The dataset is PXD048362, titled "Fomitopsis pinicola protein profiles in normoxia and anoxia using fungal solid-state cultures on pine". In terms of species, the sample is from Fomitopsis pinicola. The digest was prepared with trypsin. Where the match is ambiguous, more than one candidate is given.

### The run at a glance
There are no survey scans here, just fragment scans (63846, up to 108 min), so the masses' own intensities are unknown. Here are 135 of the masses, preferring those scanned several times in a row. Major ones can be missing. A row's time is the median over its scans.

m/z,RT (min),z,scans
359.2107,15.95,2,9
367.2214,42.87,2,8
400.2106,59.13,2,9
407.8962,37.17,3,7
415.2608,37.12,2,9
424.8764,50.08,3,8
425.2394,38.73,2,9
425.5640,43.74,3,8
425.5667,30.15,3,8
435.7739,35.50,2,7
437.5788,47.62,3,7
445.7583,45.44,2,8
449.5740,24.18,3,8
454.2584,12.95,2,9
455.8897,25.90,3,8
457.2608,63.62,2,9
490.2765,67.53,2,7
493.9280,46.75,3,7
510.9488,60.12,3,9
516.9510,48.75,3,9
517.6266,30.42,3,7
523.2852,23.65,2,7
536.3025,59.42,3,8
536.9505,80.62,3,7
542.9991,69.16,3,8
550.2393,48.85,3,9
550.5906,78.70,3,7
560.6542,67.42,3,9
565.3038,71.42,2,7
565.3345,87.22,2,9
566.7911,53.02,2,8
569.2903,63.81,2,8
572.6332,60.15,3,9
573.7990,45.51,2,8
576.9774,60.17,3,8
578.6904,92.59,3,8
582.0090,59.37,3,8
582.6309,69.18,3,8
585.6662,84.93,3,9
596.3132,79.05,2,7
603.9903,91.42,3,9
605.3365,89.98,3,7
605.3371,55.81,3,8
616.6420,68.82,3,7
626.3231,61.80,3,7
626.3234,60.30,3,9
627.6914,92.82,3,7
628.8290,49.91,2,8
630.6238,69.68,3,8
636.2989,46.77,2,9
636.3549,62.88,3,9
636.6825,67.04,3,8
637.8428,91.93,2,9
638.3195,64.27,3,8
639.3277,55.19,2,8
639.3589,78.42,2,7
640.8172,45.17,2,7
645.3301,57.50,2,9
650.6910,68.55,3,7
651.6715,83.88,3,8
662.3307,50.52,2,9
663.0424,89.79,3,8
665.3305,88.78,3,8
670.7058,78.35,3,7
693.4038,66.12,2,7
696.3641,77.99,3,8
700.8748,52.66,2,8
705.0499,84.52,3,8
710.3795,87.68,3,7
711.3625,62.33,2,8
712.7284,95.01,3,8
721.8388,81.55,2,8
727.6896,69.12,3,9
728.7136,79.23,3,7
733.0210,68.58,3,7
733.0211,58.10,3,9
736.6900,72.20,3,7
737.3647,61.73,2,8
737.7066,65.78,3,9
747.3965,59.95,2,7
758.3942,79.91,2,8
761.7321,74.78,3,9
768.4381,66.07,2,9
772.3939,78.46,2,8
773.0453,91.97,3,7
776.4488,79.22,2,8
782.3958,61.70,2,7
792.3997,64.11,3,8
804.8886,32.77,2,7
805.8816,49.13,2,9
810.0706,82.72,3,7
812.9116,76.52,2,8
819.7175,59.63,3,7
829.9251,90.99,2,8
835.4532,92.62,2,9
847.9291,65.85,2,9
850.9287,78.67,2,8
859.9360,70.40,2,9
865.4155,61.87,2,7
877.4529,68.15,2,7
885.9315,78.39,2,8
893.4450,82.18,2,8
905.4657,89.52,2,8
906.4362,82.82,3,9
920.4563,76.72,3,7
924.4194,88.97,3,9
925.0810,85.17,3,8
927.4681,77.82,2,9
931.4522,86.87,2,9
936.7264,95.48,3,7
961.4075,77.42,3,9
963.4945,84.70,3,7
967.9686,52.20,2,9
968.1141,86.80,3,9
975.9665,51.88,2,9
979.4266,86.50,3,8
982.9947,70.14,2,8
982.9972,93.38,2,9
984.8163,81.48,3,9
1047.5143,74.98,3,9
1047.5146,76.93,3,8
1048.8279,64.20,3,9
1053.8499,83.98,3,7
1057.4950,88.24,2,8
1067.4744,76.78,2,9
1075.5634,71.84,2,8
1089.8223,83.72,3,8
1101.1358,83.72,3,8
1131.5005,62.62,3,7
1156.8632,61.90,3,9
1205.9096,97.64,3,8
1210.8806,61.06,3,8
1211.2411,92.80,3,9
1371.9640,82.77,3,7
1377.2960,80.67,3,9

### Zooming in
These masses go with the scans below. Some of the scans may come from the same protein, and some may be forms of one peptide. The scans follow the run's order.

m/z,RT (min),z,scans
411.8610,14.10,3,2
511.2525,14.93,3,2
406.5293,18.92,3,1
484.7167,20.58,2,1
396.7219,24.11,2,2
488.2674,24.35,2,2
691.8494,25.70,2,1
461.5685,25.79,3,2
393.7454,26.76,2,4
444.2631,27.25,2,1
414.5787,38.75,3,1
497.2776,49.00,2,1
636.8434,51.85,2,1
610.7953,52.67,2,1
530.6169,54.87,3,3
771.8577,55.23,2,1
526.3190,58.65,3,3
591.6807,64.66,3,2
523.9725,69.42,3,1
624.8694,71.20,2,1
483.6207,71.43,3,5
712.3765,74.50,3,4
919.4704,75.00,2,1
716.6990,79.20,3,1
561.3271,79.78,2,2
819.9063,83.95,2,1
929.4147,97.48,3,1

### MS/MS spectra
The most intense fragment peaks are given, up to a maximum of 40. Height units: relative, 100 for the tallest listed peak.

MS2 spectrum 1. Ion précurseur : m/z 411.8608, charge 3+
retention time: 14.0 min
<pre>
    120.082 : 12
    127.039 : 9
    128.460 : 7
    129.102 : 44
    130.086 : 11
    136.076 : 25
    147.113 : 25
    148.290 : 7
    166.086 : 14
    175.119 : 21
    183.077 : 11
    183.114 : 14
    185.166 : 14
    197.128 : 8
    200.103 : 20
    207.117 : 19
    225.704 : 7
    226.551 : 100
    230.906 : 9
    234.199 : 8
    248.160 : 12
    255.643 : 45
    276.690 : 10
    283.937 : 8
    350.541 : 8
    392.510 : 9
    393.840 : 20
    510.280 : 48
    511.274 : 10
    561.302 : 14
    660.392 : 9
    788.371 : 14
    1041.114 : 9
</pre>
Explained peaks:
- Imm-Y, 136.076
- y1+, 175.119
- b2-NH3+, 183.077
- b2+, 200.103
- y3++, 207.117
- y4++, 255.643
- y4+, 510.280
- y6+, 788.371
Ranked matches:
* AQVM[Oxidation]YDPHTR	99%
From: RRM domain-containing protein (FOMPIDRAFT_1127661, S8E339, Fomitopsis schrenkii)

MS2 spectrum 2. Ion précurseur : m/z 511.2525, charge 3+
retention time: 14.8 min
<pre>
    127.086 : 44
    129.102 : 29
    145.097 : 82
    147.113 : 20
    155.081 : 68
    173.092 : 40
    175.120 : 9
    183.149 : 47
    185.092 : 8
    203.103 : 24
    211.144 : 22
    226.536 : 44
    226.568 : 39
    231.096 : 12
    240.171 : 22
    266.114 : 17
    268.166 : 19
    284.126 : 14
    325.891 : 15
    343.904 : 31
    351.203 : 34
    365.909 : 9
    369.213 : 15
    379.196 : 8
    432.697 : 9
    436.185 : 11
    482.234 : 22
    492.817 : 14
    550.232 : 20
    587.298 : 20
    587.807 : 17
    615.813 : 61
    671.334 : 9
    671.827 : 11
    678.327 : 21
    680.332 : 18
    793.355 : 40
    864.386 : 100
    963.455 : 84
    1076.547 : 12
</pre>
Explained peaks:
- y1-H2O+, 129.102
- a2+, 145.097
- y1+, 147.113
- b2-H2O+, 155.081
- b2+, 173.092
- int(PI-CO), 183.149
- int(TE-CO), 203.103
- int(PI), 211.144
- int(TE), 231.096
- int(GPI), 268.166
- b3-H2O+, 284.126
- y7++, 432.697
- y3+, 436.185
- y8++, 482.234
- y4+, 550.232
- y10++, 587.298
- y11++, 615.813
- y12-H2O++, 671.334
- y12-NH3++, 671.827
- y5+, 678.327
- y12++, 680.332
- y6+, 793.355
- y7+, 864.386
- y8+, 963.455
- y9+, 1076.547
Ranked matches:
* ATEGPIVADKNC[Carbamidomethyl]EK	99%
From: proteasome endopeptidase complex (DAEQUDRAFT_673066, A0A165NYU1, Daedalea quercina)

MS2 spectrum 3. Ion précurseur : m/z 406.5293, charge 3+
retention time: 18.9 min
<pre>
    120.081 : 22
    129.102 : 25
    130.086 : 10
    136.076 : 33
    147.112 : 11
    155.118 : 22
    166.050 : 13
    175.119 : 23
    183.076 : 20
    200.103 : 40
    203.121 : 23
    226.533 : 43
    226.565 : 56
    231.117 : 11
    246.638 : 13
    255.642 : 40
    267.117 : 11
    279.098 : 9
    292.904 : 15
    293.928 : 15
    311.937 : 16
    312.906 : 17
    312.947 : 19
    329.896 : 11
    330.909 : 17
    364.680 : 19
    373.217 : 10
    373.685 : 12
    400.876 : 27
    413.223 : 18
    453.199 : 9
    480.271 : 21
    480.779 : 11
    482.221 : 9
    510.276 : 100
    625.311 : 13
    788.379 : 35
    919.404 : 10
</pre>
Relative to scan 1, this peptide measures about 15.99 Da lighter. Recurring here: scan 1's b2+, y1+, y4+, y4++ and y6+.
Explained peaks:
- Imm-Y, 136.076
- y1+, 175.119
- b2-NH3+, 183.076
- b2+, 200.103
- int(VM-CO), 203.121
- int(VM), 231.117
- y4-H2O++, 246.638
- y4++, 255.642
- int(YD), 279.098
- y3+, 413.223
- y4+, 510.276
- y5+, 625.311
- y6+, 788.379
- y7+, 919.404
Ranked matches:
* AQVMYDPHTR	99%
From: RRM domain-containing protein (FOMPIDRAFT_1127661, S8E339, Fomitopsis schrenkii)

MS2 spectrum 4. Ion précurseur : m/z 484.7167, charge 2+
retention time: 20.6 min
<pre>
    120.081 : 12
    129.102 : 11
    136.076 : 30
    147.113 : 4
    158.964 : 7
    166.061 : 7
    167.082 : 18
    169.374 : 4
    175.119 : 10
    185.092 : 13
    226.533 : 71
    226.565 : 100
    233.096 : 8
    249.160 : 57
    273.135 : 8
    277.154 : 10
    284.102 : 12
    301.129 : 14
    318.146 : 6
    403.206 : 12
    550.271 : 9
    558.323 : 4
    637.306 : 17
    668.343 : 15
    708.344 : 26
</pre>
Explained peaks:
- Imm-F, 120.081
- y1+, 175.119
- a2+, 233.096
- y3+, 403.206
- y4+, 550.271
- y5+, 637.306
- y6+, 708.344
Ranked matches:
* EMASFNNR	99%
From: UBC core domain-containing protein (FOMPIDRAFT_1145863, S8E8P4, Fomitopsis schrenkii)

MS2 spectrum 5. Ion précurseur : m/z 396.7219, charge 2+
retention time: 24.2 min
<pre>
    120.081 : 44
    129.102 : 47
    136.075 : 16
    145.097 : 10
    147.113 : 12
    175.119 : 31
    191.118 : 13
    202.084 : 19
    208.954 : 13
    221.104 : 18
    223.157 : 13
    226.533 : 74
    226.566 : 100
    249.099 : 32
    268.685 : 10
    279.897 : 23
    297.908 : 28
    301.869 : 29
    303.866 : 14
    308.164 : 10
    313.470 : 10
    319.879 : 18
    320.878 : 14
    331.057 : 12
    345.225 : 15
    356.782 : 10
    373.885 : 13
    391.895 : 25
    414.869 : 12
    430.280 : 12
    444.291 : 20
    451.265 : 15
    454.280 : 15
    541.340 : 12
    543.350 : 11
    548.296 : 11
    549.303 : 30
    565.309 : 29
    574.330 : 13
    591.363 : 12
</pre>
Explained peaks:
- Imm-F, 120.081
- y1+, 175.119
- b2+, 202.084
- y3+, 345.225
- y4+, 444.291
- y5-NH3+, 574.330
- y5+, 591.363
Ranked matches:
* SNFVAVR	60%
From: Transcription elongation factor Spt6 (FOMPIDRAFT_1024572, S8E185, Fomitopsis schrenkii), if the peptide is right

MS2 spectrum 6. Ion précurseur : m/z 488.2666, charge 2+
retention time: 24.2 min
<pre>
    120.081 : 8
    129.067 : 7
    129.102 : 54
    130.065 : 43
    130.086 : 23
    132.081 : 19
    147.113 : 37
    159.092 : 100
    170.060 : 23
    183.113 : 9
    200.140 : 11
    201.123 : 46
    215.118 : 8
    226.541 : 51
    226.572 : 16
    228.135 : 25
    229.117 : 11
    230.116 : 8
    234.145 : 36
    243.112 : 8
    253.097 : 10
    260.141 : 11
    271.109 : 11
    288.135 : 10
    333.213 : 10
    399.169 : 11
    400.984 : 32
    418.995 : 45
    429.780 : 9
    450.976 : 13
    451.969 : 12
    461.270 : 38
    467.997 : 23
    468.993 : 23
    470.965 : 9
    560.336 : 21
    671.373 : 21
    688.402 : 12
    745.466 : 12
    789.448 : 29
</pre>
Explained peaks:
- y1-H2O+, 129.102
- y1-NH3+, 130.086
- y1+, 147.113
- Imm-W, 159.092
- int(VGA), 228.135
- y2+, 234.145
- a2+, 260.141
- b2+, 288.135
- y3+, 333.213
- b3-NH3+, 399.169
- y5+, 461.270
- y6+, 560.336
- y7-NH3+, 671.373
- y7+, 688.402
- y8+, 789.448
Ranked matches:
* WTQVGAVSK	99%
From: Uncharacterized protein (FOMPIDRAFT_1026608, S8DPV3, Fomitopsis schrenkii)

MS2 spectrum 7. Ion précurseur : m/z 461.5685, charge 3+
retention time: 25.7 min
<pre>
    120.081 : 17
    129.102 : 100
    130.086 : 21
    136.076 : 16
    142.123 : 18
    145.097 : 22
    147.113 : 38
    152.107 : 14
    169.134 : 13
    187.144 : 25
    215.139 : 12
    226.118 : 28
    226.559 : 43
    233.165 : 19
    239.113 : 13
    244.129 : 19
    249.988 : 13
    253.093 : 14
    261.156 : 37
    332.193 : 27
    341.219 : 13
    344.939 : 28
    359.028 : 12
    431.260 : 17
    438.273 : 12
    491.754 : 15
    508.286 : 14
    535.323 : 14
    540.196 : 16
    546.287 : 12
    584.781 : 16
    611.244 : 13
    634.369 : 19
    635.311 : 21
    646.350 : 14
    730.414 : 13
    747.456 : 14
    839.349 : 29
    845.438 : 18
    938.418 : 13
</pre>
Explained peaks:
- y1-H2O+, 129.102
- y1-NH3+, 130.086
- y1+, 147.113
- a2+, 187.144
- b2+, 215.139
- y2-NH3+, 244.129
- y2+, 261.156
- y3+, 332.193
- y4+, 431.260
- y9++, 491.754
- y5+, 546.287
- y11++, 584.781
- y12++, 635.311
- y7+, 730.414
- y8+, 845.438
Ranked matches:
* LTADHDALDVANK	99%
From: Large ribosomal subunit protein uL23 N-terminal domain-containing protein (DAEQUDRAFT_729503, A0A165NKV0, Daedalea quercina)

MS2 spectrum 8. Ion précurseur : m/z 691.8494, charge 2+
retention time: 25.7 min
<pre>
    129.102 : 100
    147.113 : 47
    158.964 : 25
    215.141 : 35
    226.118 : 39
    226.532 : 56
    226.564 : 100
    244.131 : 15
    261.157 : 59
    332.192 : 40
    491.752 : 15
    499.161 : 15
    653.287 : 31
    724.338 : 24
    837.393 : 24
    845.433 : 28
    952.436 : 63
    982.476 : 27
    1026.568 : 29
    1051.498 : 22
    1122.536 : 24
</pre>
Same neutral mass as scan 7, at another charge and at about the same time. The peaks in common include that scan's b2+, y1+, y2+, y3+, y8+ and y9++.
Explained peaks:
- y1-H2O+, 129.102
- y1+, 147.113
- b2+, 215.141
- y2-NH3+, 244.131
- y2+, 261.157
- y3+, 332.192
- y9++, 491.752
- b6+, 653.287
- b7+, 724.338
- y8+, 845.433
- b9+, 952.436
- y9+, 982.476
- b10+, 1051.498
- b11+, 1122.536
Ranked matches:
* LTADHDALDVANK	99%
From: Large ribosomal subunit protein uL23 N-terminal domain-containing protein (DAEQUDRAFT_729503, A0A165NKV0, Daedalea quercina)

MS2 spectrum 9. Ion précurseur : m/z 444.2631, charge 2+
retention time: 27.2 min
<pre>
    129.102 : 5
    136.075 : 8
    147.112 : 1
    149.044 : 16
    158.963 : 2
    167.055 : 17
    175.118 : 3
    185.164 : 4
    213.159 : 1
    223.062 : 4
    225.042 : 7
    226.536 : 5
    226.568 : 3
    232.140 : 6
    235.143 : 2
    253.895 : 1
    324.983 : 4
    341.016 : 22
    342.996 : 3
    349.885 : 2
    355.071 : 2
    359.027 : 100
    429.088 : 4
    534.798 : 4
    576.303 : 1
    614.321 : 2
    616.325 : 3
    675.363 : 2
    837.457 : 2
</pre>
Explained peaks:
- y1-H2O+, 129.102
- y1+, 147.112
- a2+, 185.164
- b2+, 213.159
- y5+, 576.303
- y6+, 675.363
Ranked matches:
* VLVDVTNK	85%
From: Transcription elongation factor Spt6 (FOMPIDRAFT_1024572, S8E185, Fomitopsis schrenkii)

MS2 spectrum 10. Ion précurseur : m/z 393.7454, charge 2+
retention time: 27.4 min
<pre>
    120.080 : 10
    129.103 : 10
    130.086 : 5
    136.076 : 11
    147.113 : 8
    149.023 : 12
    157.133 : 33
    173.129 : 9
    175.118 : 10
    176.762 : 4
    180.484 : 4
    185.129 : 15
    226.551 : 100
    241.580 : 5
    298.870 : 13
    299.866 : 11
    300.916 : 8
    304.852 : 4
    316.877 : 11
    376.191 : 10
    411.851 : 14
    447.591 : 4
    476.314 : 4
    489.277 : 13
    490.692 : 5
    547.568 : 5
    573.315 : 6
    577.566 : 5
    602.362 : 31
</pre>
Explained peaks:
- a2+, 157.133
- y1+, 175.118
- b2+, 185.129
- y3+, 376.191
- y4+, 489.277
- y5+, 602.362
Ranked matches:
* AILLSNR	65%
From: J domain-containing protein (FOMPIDRAFT_1026237, S8DSZ0, Fomitopsis schrenkii), if the peptide is right

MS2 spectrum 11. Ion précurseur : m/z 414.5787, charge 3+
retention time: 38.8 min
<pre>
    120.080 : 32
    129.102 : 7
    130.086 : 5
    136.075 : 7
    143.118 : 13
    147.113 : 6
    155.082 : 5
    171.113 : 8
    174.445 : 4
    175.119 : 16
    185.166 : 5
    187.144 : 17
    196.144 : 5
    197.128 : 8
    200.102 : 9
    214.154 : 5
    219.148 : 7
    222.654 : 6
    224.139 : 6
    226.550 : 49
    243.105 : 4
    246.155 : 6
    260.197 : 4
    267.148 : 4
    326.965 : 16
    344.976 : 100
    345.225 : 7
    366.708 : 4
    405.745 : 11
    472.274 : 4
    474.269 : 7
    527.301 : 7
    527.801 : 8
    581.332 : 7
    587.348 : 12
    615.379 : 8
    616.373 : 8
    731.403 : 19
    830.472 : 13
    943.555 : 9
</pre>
Explained peaks:
- y1+, 175.119
- y2+, 246.155
- y8++, 472.274
- y4+, 474.269
- y8+, 943.555
Ranked matches:
* VQAEVIKDIAR	55%
* GATVAAALLLDAR	5%
From: Glycosyltransferase family 31 protein (DAEQUDRAFT_676656, A0A165MEY4, Daedalea quercina), if the peptide is right

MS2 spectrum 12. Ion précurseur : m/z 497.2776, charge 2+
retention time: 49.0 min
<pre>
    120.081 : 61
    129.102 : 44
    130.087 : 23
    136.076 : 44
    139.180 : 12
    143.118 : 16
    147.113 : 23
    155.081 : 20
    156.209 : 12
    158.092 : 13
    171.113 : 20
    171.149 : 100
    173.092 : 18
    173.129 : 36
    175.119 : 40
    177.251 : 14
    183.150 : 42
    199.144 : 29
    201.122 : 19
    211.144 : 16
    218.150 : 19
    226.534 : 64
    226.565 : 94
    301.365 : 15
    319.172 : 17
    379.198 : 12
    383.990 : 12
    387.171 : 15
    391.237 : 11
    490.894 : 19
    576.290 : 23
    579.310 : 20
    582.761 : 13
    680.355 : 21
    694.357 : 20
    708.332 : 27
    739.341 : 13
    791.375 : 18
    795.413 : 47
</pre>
Explained peaks:
- y1-H2O+, 129.102
- y1-NH3+, 130.087
- y1+, 147.113
- a2+, 171.149
- b2+, 199.144
- y3+, 391.237
- y6+, 694.357
- y7+, 795.413
Ranked matches:
* VVTAMTMLK	75%
From: proteasome endopeptidase complex (DAEQUDRAFT_673066, A0A165NYU1, Daedalea quercina), if the peptide is right

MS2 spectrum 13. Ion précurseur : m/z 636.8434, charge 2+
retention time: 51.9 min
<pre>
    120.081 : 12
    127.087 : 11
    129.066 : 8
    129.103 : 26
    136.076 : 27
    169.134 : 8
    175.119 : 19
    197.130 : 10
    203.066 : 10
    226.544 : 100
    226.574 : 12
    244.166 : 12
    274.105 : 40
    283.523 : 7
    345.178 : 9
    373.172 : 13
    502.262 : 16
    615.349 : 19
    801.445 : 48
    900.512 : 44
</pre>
Explained peaks:
- y1+, 175.119
- b2+, 203.066
- b3+, 274.105
- a4+, 345.178
- b4+, 373.172
- y4+, 502.262
- y5+, 615.349
- y7+, 801.445
- y8+, 900.512
Ranked matches:
* SDAVVSVLPTER	99%
From: Transcription elongation factor Spt6 (FOMPIDRAFT_1024572, S8E185, Fomitopsis schrenkii)

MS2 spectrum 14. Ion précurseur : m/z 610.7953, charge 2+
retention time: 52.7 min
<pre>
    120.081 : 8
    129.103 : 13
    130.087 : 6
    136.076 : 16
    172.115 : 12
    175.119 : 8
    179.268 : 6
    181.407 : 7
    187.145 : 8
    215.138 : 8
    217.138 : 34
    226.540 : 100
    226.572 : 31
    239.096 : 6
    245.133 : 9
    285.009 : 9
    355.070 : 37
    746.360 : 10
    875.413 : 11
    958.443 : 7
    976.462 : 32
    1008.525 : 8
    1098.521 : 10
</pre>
Explained peaks:
- y1+, 175.119
- a2+, 217.138
- b2+, 245.133
- y7+, 875.413
- y8-H2O+, 958.443
- y8+, 976.462
Ranked matches:
* MLTEDDDLIR	65%
* MLTEDDDIIR	25%
From: Transcription elongation factor Spt6 (FOMPIDRAFT_1024572, S8E185, Fomitopsis schrenkii)

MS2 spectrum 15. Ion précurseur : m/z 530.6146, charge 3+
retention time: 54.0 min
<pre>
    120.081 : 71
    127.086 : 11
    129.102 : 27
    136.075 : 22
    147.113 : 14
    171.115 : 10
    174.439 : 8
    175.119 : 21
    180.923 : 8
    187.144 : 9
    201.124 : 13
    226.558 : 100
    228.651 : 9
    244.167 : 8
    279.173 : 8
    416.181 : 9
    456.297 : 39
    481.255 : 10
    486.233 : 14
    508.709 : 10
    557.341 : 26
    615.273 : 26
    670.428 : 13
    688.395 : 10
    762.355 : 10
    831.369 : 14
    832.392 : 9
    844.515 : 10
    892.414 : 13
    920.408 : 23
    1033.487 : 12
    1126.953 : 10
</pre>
Explained peaks:
- Imm-F, 120.081
- y1+, 175.119
- y4++, 228.651
- y5++, 279.173
- b7-H2O++, 416.181
- y4+, 456.297
- b4+, 486.233
- y5+, 557.341
- b5+, 615.273
- y6+, 670.428
- b6+, 762.355
- b7-H2O+, 831.369
- a8+, 892.414
- b8+, 920.408
- b9+, 1033.487
Ranked matches:
* RAEEEFSALTPLAR	99%
From: Transcription elongation factor Spt6 (FOMPIDRAFT_1024572, S8E185, Fomitopsis schrenkii)

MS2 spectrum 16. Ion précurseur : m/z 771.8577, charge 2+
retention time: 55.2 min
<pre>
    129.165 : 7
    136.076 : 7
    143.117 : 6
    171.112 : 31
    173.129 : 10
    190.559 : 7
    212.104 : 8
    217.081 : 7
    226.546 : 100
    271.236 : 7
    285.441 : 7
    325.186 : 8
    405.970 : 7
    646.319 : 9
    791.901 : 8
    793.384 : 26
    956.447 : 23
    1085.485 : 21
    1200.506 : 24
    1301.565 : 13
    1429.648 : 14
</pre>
Explained peaks:
- Imm-Y, 136.076
- a2+, 143.117
- b2+, 171.112
- int(TD), 217.081
- b4-H2O+, 325.186
- y5+, 646.319
- y6+, 793.384
- y7+, 956.447
- y8+, 1085.485
- y9+, 1200.506
- y10+, 1301.565
- y12+, 1429.648
Ranked matches:
* LGATDEYFENEVR	99%
From: Transcription elongation factor Spt6 (FOMPIDRAFT_1024572, S8E185, Fomitopsis schrenkii)

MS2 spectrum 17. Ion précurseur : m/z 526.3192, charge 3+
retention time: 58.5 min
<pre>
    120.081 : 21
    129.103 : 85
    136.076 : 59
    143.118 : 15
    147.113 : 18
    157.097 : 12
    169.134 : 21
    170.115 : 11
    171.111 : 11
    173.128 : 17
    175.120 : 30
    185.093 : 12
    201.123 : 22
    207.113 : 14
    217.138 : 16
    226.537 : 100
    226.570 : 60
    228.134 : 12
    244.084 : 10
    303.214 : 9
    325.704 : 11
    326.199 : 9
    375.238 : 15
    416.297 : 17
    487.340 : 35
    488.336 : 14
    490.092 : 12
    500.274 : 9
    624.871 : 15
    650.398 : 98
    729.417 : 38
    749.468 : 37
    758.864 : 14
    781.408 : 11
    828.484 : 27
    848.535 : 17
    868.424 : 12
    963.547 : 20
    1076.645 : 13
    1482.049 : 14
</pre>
Explained peaks:
- Imm-Y, 136.076
- int(TV-CO), 173.128
- y1+, 175.120
- int(TV), 201.123
- y2+, 303.214
- y5++, 325.704
- y6++, 375.238
- y3+, 416.297
- y4+, 487.340
- y11++, 624.871
- y5+, 650.398
- b7+, 729.417
- y6+, 749.468
- b8+, 828.484
- y7+, 848.535
- y9+, 1076.645
Ranked matches:
* KTVTALDVVYALKR	99%
From: Histone H4 (DAEQUDRAFT_659702, A0A165UIA0, Daedalea quercina)

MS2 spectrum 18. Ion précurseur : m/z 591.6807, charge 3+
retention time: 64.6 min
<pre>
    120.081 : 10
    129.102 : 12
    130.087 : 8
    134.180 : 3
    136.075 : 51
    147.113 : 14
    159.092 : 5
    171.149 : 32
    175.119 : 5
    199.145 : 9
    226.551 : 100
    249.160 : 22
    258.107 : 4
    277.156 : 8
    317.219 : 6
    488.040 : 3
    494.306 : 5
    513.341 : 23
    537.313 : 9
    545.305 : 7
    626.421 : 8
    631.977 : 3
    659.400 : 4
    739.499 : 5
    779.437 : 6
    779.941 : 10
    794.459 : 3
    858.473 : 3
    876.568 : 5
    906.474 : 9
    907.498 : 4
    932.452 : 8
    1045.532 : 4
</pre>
Explained peaks:
- y1-H2O+, 129.102
- y1-NH3+, 130.087
- y1+, 147.113
- a2+, 171.149
- b2+, 199.145
- y3+, 317.219
- y9-NH3++, 494.306
- y5+, 513.341
- y6+, 626.421
- y12++, 659.400
- y14-NH3++, 779.437
- y14-NH3++ isotope, 779.941
- y8+, 876.568
Ranked matches:
* VVQEALEQHLIPVGIK	99%
From: Transcription elongation factor Spt6 (FOMPIDRAFT_1024572, S8E185, Fomitopsis schrenkii)

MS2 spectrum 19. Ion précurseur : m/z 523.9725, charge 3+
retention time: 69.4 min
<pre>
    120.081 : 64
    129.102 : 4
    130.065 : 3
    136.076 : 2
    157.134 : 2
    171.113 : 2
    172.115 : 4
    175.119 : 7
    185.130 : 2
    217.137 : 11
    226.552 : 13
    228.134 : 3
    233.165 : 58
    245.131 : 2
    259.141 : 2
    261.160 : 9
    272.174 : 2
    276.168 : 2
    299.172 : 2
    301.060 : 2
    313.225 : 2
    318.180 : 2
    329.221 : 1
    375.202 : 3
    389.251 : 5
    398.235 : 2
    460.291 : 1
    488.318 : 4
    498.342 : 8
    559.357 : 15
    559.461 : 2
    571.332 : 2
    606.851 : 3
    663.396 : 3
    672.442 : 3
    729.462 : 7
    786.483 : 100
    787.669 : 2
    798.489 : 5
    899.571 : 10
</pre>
Explained peaks:
- y1+, 175.119
- a2+, 217.137
- b2+, 245.131
- y4+, 498.342
- y10++, 571.332
- y11++, 606.851
- y12++, 663.396
- y7+, 798.489
Ranked matches:
* MILATELGKDPLLR	65%
* MIIATELGKDPLLR	20%
From: Transcription elongation factor Spt6 (FOMPIDRAFT_1024572, S8E185, Fomitopsis schrenkii)
Looks chimeric with: FLGGIAVITR [z=2] - b2+ 261.160, y2+ 276.168, b3+ 318.180, b4+ 375.202, y3+ 389.251, y4+ 488.318, y5+ 559.357, y6+ 672.442, y7+ 729.462, y8+ 786.483, y9+ 899.571

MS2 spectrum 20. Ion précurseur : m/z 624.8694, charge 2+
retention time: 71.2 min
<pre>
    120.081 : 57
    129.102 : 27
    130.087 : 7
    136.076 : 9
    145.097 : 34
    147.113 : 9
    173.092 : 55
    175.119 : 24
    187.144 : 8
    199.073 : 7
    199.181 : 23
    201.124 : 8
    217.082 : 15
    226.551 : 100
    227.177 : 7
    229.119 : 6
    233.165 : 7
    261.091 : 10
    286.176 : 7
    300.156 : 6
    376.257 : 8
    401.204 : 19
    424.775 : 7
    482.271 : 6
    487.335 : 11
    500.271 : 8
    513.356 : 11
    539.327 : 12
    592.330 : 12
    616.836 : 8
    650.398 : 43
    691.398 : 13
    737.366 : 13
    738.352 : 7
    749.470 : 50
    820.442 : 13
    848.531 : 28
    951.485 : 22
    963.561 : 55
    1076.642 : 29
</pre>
Relative to scan 17, the neutral mass is about 328.21 Da lighter. Recurring here: that scan's y1+, y4+, y5+, y6+, y7+ and y9+. Shifted by that mass: scan 17's b7+ to 401.204 (b4+ here), b8+ to 500.271 (b5+ here).
Explained peaks:
- Imm-Y, 136.076
- a2+, 145.097
- b2+, 173.092
- y1+, 175.119
- int(LD-CO), 201.124
- int(LD), 229.119
- b3+, 286.176
- int(ALD), 300.156
- b4+, 401.204
- y7++, 424.775
- y4+, 487.335
- b5+, 500.271
- y5+, 650.398
- y6+, 749.470
- y7+, 848.531
- y8+, 963.561
- y9+, 1076.642
Ranked matches:
* TALDVVYALKR	99%
From: Histone H4 (DAEQUDRAFT_659702, A0A165UIA0, Daedalea quercina)

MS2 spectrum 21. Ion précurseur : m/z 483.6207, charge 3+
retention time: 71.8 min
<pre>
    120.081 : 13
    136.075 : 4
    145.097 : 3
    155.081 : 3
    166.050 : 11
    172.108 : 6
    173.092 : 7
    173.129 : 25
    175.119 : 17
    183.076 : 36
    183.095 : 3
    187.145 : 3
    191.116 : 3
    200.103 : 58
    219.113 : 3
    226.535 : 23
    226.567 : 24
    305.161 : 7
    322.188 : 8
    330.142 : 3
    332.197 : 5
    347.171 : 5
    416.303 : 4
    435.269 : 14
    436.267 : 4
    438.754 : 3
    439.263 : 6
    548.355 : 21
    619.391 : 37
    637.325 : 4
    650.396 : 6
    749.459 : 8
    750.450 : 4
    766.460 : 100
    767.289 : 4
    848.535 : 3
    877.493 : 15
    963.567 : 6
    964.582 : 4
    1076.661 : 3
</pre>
Relative to scan 17, the neutral mass is about 128.10 Da lighter. The peaks in common include that scan's y1+, y3+, y5+, y6+, y7+ and y9+.
Explained peaks:
- Imm-Y, 136.075
- a2+, 173.129
- y1+, 175.119
- y3+, 416.303
- y5+, 650.396
- y6+, 749.459
- y7+, 848.535
- y8+, 963.567
- y9+, 1076.661
Ranked matches:
* TVTALDVVYALKR	90%
From: Histone H4 (DAEQUDRAFT_659702, A0A165UIA0, Daedalea quercina)
Looks chimeric with: AQFAILFR [z=2] - b2+ 200.103, y2+ 322.188, b3+ 347.171, y3+ 435.269, y4+ 548.355, y5+ 619.391, y6+ 766.460

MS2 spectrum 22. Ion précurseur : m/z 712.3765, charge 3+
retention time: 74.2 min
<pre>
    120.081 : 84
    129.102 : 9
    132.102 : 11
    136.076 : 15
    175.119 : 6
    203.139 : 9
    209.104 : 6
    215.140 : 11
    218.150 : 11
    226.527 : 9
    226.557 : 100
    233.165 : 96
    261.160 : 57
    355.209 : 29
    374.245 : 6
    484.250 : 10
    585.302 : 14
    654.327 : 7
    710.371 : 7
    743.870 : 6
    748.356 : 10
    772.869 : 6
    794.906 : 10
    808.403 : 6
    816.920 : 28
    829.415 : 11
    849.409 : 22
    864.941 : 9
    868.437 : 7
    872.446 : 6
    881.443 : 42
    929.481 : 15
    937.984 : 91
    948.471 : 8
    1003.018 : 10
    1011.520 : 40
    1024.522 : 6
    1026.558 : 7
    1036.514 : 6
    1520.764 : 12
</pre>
Explained peaks:
- Imm-F, 120.081
- y1-H2O+, 129.102
- Imm-Y, 136.076
- int(HA), 209.104
- y2+, 218.150
- a2+, 233.165
- b2+, 261.160
- y3+, 355.209
- b3+, 374.245
- y4+, 484.250
- y5+, 585.302
- y12++, 710.371
- y6+, 748.356
- y14-NH3++, 808.403
- y14++, 816.920
- y7+, 849.409
- y15++, 881.443
- y16++, 937.984
- y8+, 948.471
- y17++, 1011.520
Ranked matches:
* IFLENVIRDSVTYTEHAK	99%
From: Histone H4 (DAEQUDRAFT_659702, A0A165UIA0, Daedalea quercina)

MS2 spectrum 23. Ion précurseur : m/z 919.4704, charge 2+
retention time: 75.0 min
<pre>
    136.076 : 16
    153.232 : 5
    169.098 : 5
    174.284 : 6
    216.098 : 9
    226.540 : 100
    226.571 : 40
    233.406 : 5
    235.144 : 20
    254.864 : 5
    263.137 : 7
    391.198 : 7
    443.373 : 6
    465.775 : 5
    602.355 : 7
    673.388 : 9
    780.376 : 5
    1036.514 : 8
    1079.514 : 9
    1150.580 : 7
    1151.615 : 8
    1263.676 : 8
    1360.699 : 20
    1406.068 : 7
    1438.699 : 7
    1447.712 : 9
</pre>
Explained peaks:
- Imm-Y, 136.076
- a2+, 235.144
- b2+, 263.137
- b3+, 391.198
- y6+, 602.355
- y7+, 673.388
- y10+, 1036.514
- y11+, 1150.580
- y12+, 1263.676
- y13+, 1360.699
Ranked matches:
* YVQSPLNEYAALGGDIK	99%
From: Transcription elongation factor Spt6 (FOMPIDRAFT_1024572, S8E185, Fomitopsis schrenkii)

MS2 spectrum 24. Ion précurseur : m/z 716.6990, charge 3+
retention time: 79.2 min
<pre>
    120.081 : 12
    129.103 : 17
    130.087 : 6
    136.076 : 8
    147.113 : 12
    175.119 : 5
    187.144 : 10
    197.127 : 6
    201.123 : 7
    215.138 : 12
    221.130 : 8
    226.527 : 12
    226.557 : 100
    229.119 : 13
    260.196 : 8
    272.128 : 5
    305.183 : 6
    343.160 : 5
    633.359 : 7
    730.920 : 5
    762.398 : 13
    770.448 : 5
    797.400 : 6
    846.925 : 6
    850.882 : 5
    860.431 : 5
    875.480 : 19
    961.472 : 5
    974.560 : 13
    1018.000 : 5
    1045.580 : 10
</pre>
Explained peaks:
- Imm-F, 120.081
- y1-H2O+, 129.103
- y1-NH3+, 130.087
- y1+, 147.113
- y3++, 187.144
- a2+, 201.123
- b2+, 229.119
- y2+, 260.196
- b3+, 343.160
- y14++, 846.925
- y17++, 1018.000
Ranked matches:
* LDNLVDQESRDEFVDILK	90%
From: Transcription elongation factor Spt6 (FOMPIDRAFT_1024572, S8E185, Fomitopsis schrenkii)

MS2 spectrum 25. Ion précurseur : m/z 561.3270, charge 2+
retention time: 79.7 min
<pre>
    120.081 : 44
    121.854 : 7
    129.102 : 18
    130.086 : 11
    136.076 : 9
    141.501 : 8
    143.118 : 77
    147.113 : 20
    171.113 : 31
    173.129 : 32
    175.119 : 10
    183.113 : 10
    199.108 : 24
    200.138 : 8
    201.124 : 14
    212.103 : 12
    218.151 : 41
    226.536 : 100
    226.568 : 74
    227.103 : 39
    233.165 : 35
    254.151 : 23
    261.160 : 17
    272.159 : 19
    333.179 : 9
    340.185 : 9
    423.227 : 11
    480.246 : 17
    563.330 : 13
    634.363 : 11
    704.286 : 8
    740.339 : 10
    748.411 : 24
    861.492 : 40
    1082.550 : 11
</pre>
Explained peaks:
- Imm-F, 120.081
- y1+, 175.119
- a2+, 233.165
- b2+, 261.160
- y5+, 563.330
- y6+, 634.363
- y7+, 748.411
- y8+, 861.492
Ranked matches:
* IFLNAAGFLR	90%
From: Transcription elongation factor Spt6 (FOMPIDRAFT_1024572, S8E185, Fomitopsis schrenkii)

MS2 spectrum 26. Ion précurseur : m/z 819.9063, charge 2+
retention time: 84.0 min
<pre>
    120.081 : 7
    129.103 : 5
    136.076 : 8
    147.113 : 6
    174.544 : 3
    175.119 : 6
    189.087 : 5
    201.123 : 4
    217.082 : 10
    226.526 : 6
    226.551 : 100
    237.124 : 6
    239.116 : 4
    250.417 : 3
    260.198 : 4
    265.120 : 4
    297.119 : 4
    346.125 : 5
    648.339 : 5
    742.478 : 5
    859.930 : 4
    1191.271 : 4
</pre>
Explained peaks:
- y1-H2O+, 129.103
- Imm-Y, 136.076
- y1+, 147.113
- a2+, 189.087
- b2+, 217.082
- y2+, 260.198
- b3+, 346.125
- y7+, 742.478
Ranked matches:
* SEEYDC[Carbamidomethyl]LANLAILK	90%
From: Eukaryotic translation initiation factor 3 subunit K (DAEQUDRAFT_681270, A0A165UC26, Daedalea quercina)

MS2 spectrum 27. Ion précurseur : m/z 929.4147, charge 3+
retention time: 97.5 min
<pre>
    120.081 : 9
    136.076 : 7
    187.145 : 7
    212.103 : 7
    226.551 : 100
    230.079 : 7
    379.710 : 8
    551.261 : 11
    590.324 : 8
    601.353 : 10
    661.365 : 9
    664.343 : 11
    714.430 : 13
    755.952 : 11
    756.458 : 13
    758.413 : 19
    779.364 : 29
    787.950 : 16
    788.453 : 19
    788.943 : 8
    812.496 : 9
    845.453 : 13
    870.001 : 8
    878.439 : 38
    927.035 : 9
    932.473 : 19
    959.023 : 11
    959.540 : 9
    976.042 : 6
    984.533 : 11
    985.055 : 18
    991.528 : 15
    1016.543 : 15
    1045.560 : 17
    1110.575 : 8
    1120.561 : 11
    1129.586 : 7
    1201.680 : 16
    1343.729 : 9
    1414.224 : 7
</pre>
Explained peaks: -
Ranked matches: no reliable match

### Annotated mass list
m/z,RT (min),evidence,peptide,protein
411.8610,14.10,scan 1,AQVM[Oxidation]YDPHTR,RRM domain-containing protein (S8E339)
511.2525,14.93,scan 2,ATEGPIVADKNC[Carbamidomethyl]EK,proteasome endopeptidase complex (A0A165NYU1)
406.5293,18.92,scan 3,AQVMYDPHTR,RRM domain-containing protein (S8E339)
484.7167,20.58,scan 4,EMASFNNR,UBC core domain-containing protein (S8E8P4)
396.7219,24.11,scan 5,SNFVAVR (uncertain),"Transcription elongation factor Spt6 (S8E185), if the peptide is right"
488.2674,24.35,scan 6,WTQVGAVSK,Uncharacterized protein (S8DPV3)
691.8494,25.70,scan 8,LTADHDALDVANK,Large ribosomal subunit protein uL23 N-terminal domain-containing protein (A0A165NKV0)
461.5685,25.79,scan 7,LTADHDALDVANK,Large ribosomal subunit protein uL23 N-terminal domain-containing protein (A0A165NKV0)
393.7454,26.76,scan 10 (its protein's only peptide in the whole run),AILLSNR (uncertain),"J domain-containing protein (S8DSZ0), if the peptide is right (rests on one peptide)"
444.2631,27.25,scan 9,VLVDVTNK,Transcription elongation factor Spt6 (S8E185)
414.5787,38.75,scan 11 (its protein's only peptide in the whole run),VQAEVIKDIAR (uncertain),"Glycosyltransferase family 31 protein (A0A165MEY4), if the peptide is right (rests on one peptide)"
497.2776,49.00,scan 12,VVTAMTMLK (uncertain),"proteasome endopeptidase complex (A0A165NYU1), if the peptide is right"
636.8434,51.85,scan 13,SDAVVSVLPTER,Transcription elongation factor Spt6 (S8E185)
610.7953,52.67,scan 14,MLTEDDDLIR (I or L uncertain),Transcription elongation factor Spt6 (S8E185)
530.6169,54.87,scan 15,RAEEEFSALTPLAR,Transcription elongation factor Spt6 (S8E185)
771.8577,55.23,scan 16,LGATDEYFENEVR,Transcription elongation factor Spt6 (S8E185)
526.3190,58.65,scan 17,KTVTALDVVYALKR,Histone H4 (A0A165UIA0)
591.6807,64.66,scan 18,VVQEALEQHLIPVGIK,Transcription elongation factor Spt6 (S8E185)
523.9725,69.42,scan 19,MILATELGKDPLLR (I or L uncertain),Transcription elongation factor Spt6 (S8E185)
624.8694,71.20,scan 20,TALDVVYALKR,Histone H4 (A0A165UIA0)
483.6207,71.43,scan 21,TVTALDVVYALKR,Histone H4 (A0A165UIA0)
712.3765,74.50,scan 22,IFLENVIRDSVTYTEHAK,Histone H4 (A0A165UIA0)
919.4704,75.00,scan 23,YVQSPLNEYAALGGDIK,Transcription elongation factor Spt6 (S8E185)
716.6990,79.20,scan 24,LDNLVDQESRDEFVDILK,Transcription elongation factor Spt6 (S8E185)
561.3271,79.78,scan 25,IFLNAAGFLR,Transcription elongation factor Spt6 (S8E185)
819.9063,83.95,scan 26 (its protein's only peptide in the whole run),SEEYDC[Carbamidomethyl]LANLAILK,Eukaryotic translation initiation factor 3 subunit K (A0A165UC26) (rests on one peptide)
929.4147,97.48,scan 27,not assigned,-

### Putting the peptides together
- Scans 9, 13, 14, 15, 16, 18, 19, 23, 24 and 25: 10 peptides of Transcription elongation factor Spt6 (FOMPIDRAFT_1024572, S8E185, Fomitopsis schrenkii). These scans cover residues 289-298, 439-451, 573-586, 595-606, 690-705, 781-798, 861-874, 882-898, 922-929 and 988-997 of its 1559 residues. Scan 5 may belong here too.
- Scans 17, 20, 21 and 22: 4 peptides of Histone H4 (DAEQUDRAFT_659702, A0A165UIA0, Daedalea quercina). These scans cover residues 64-81 and 83-96 of its 106 residues.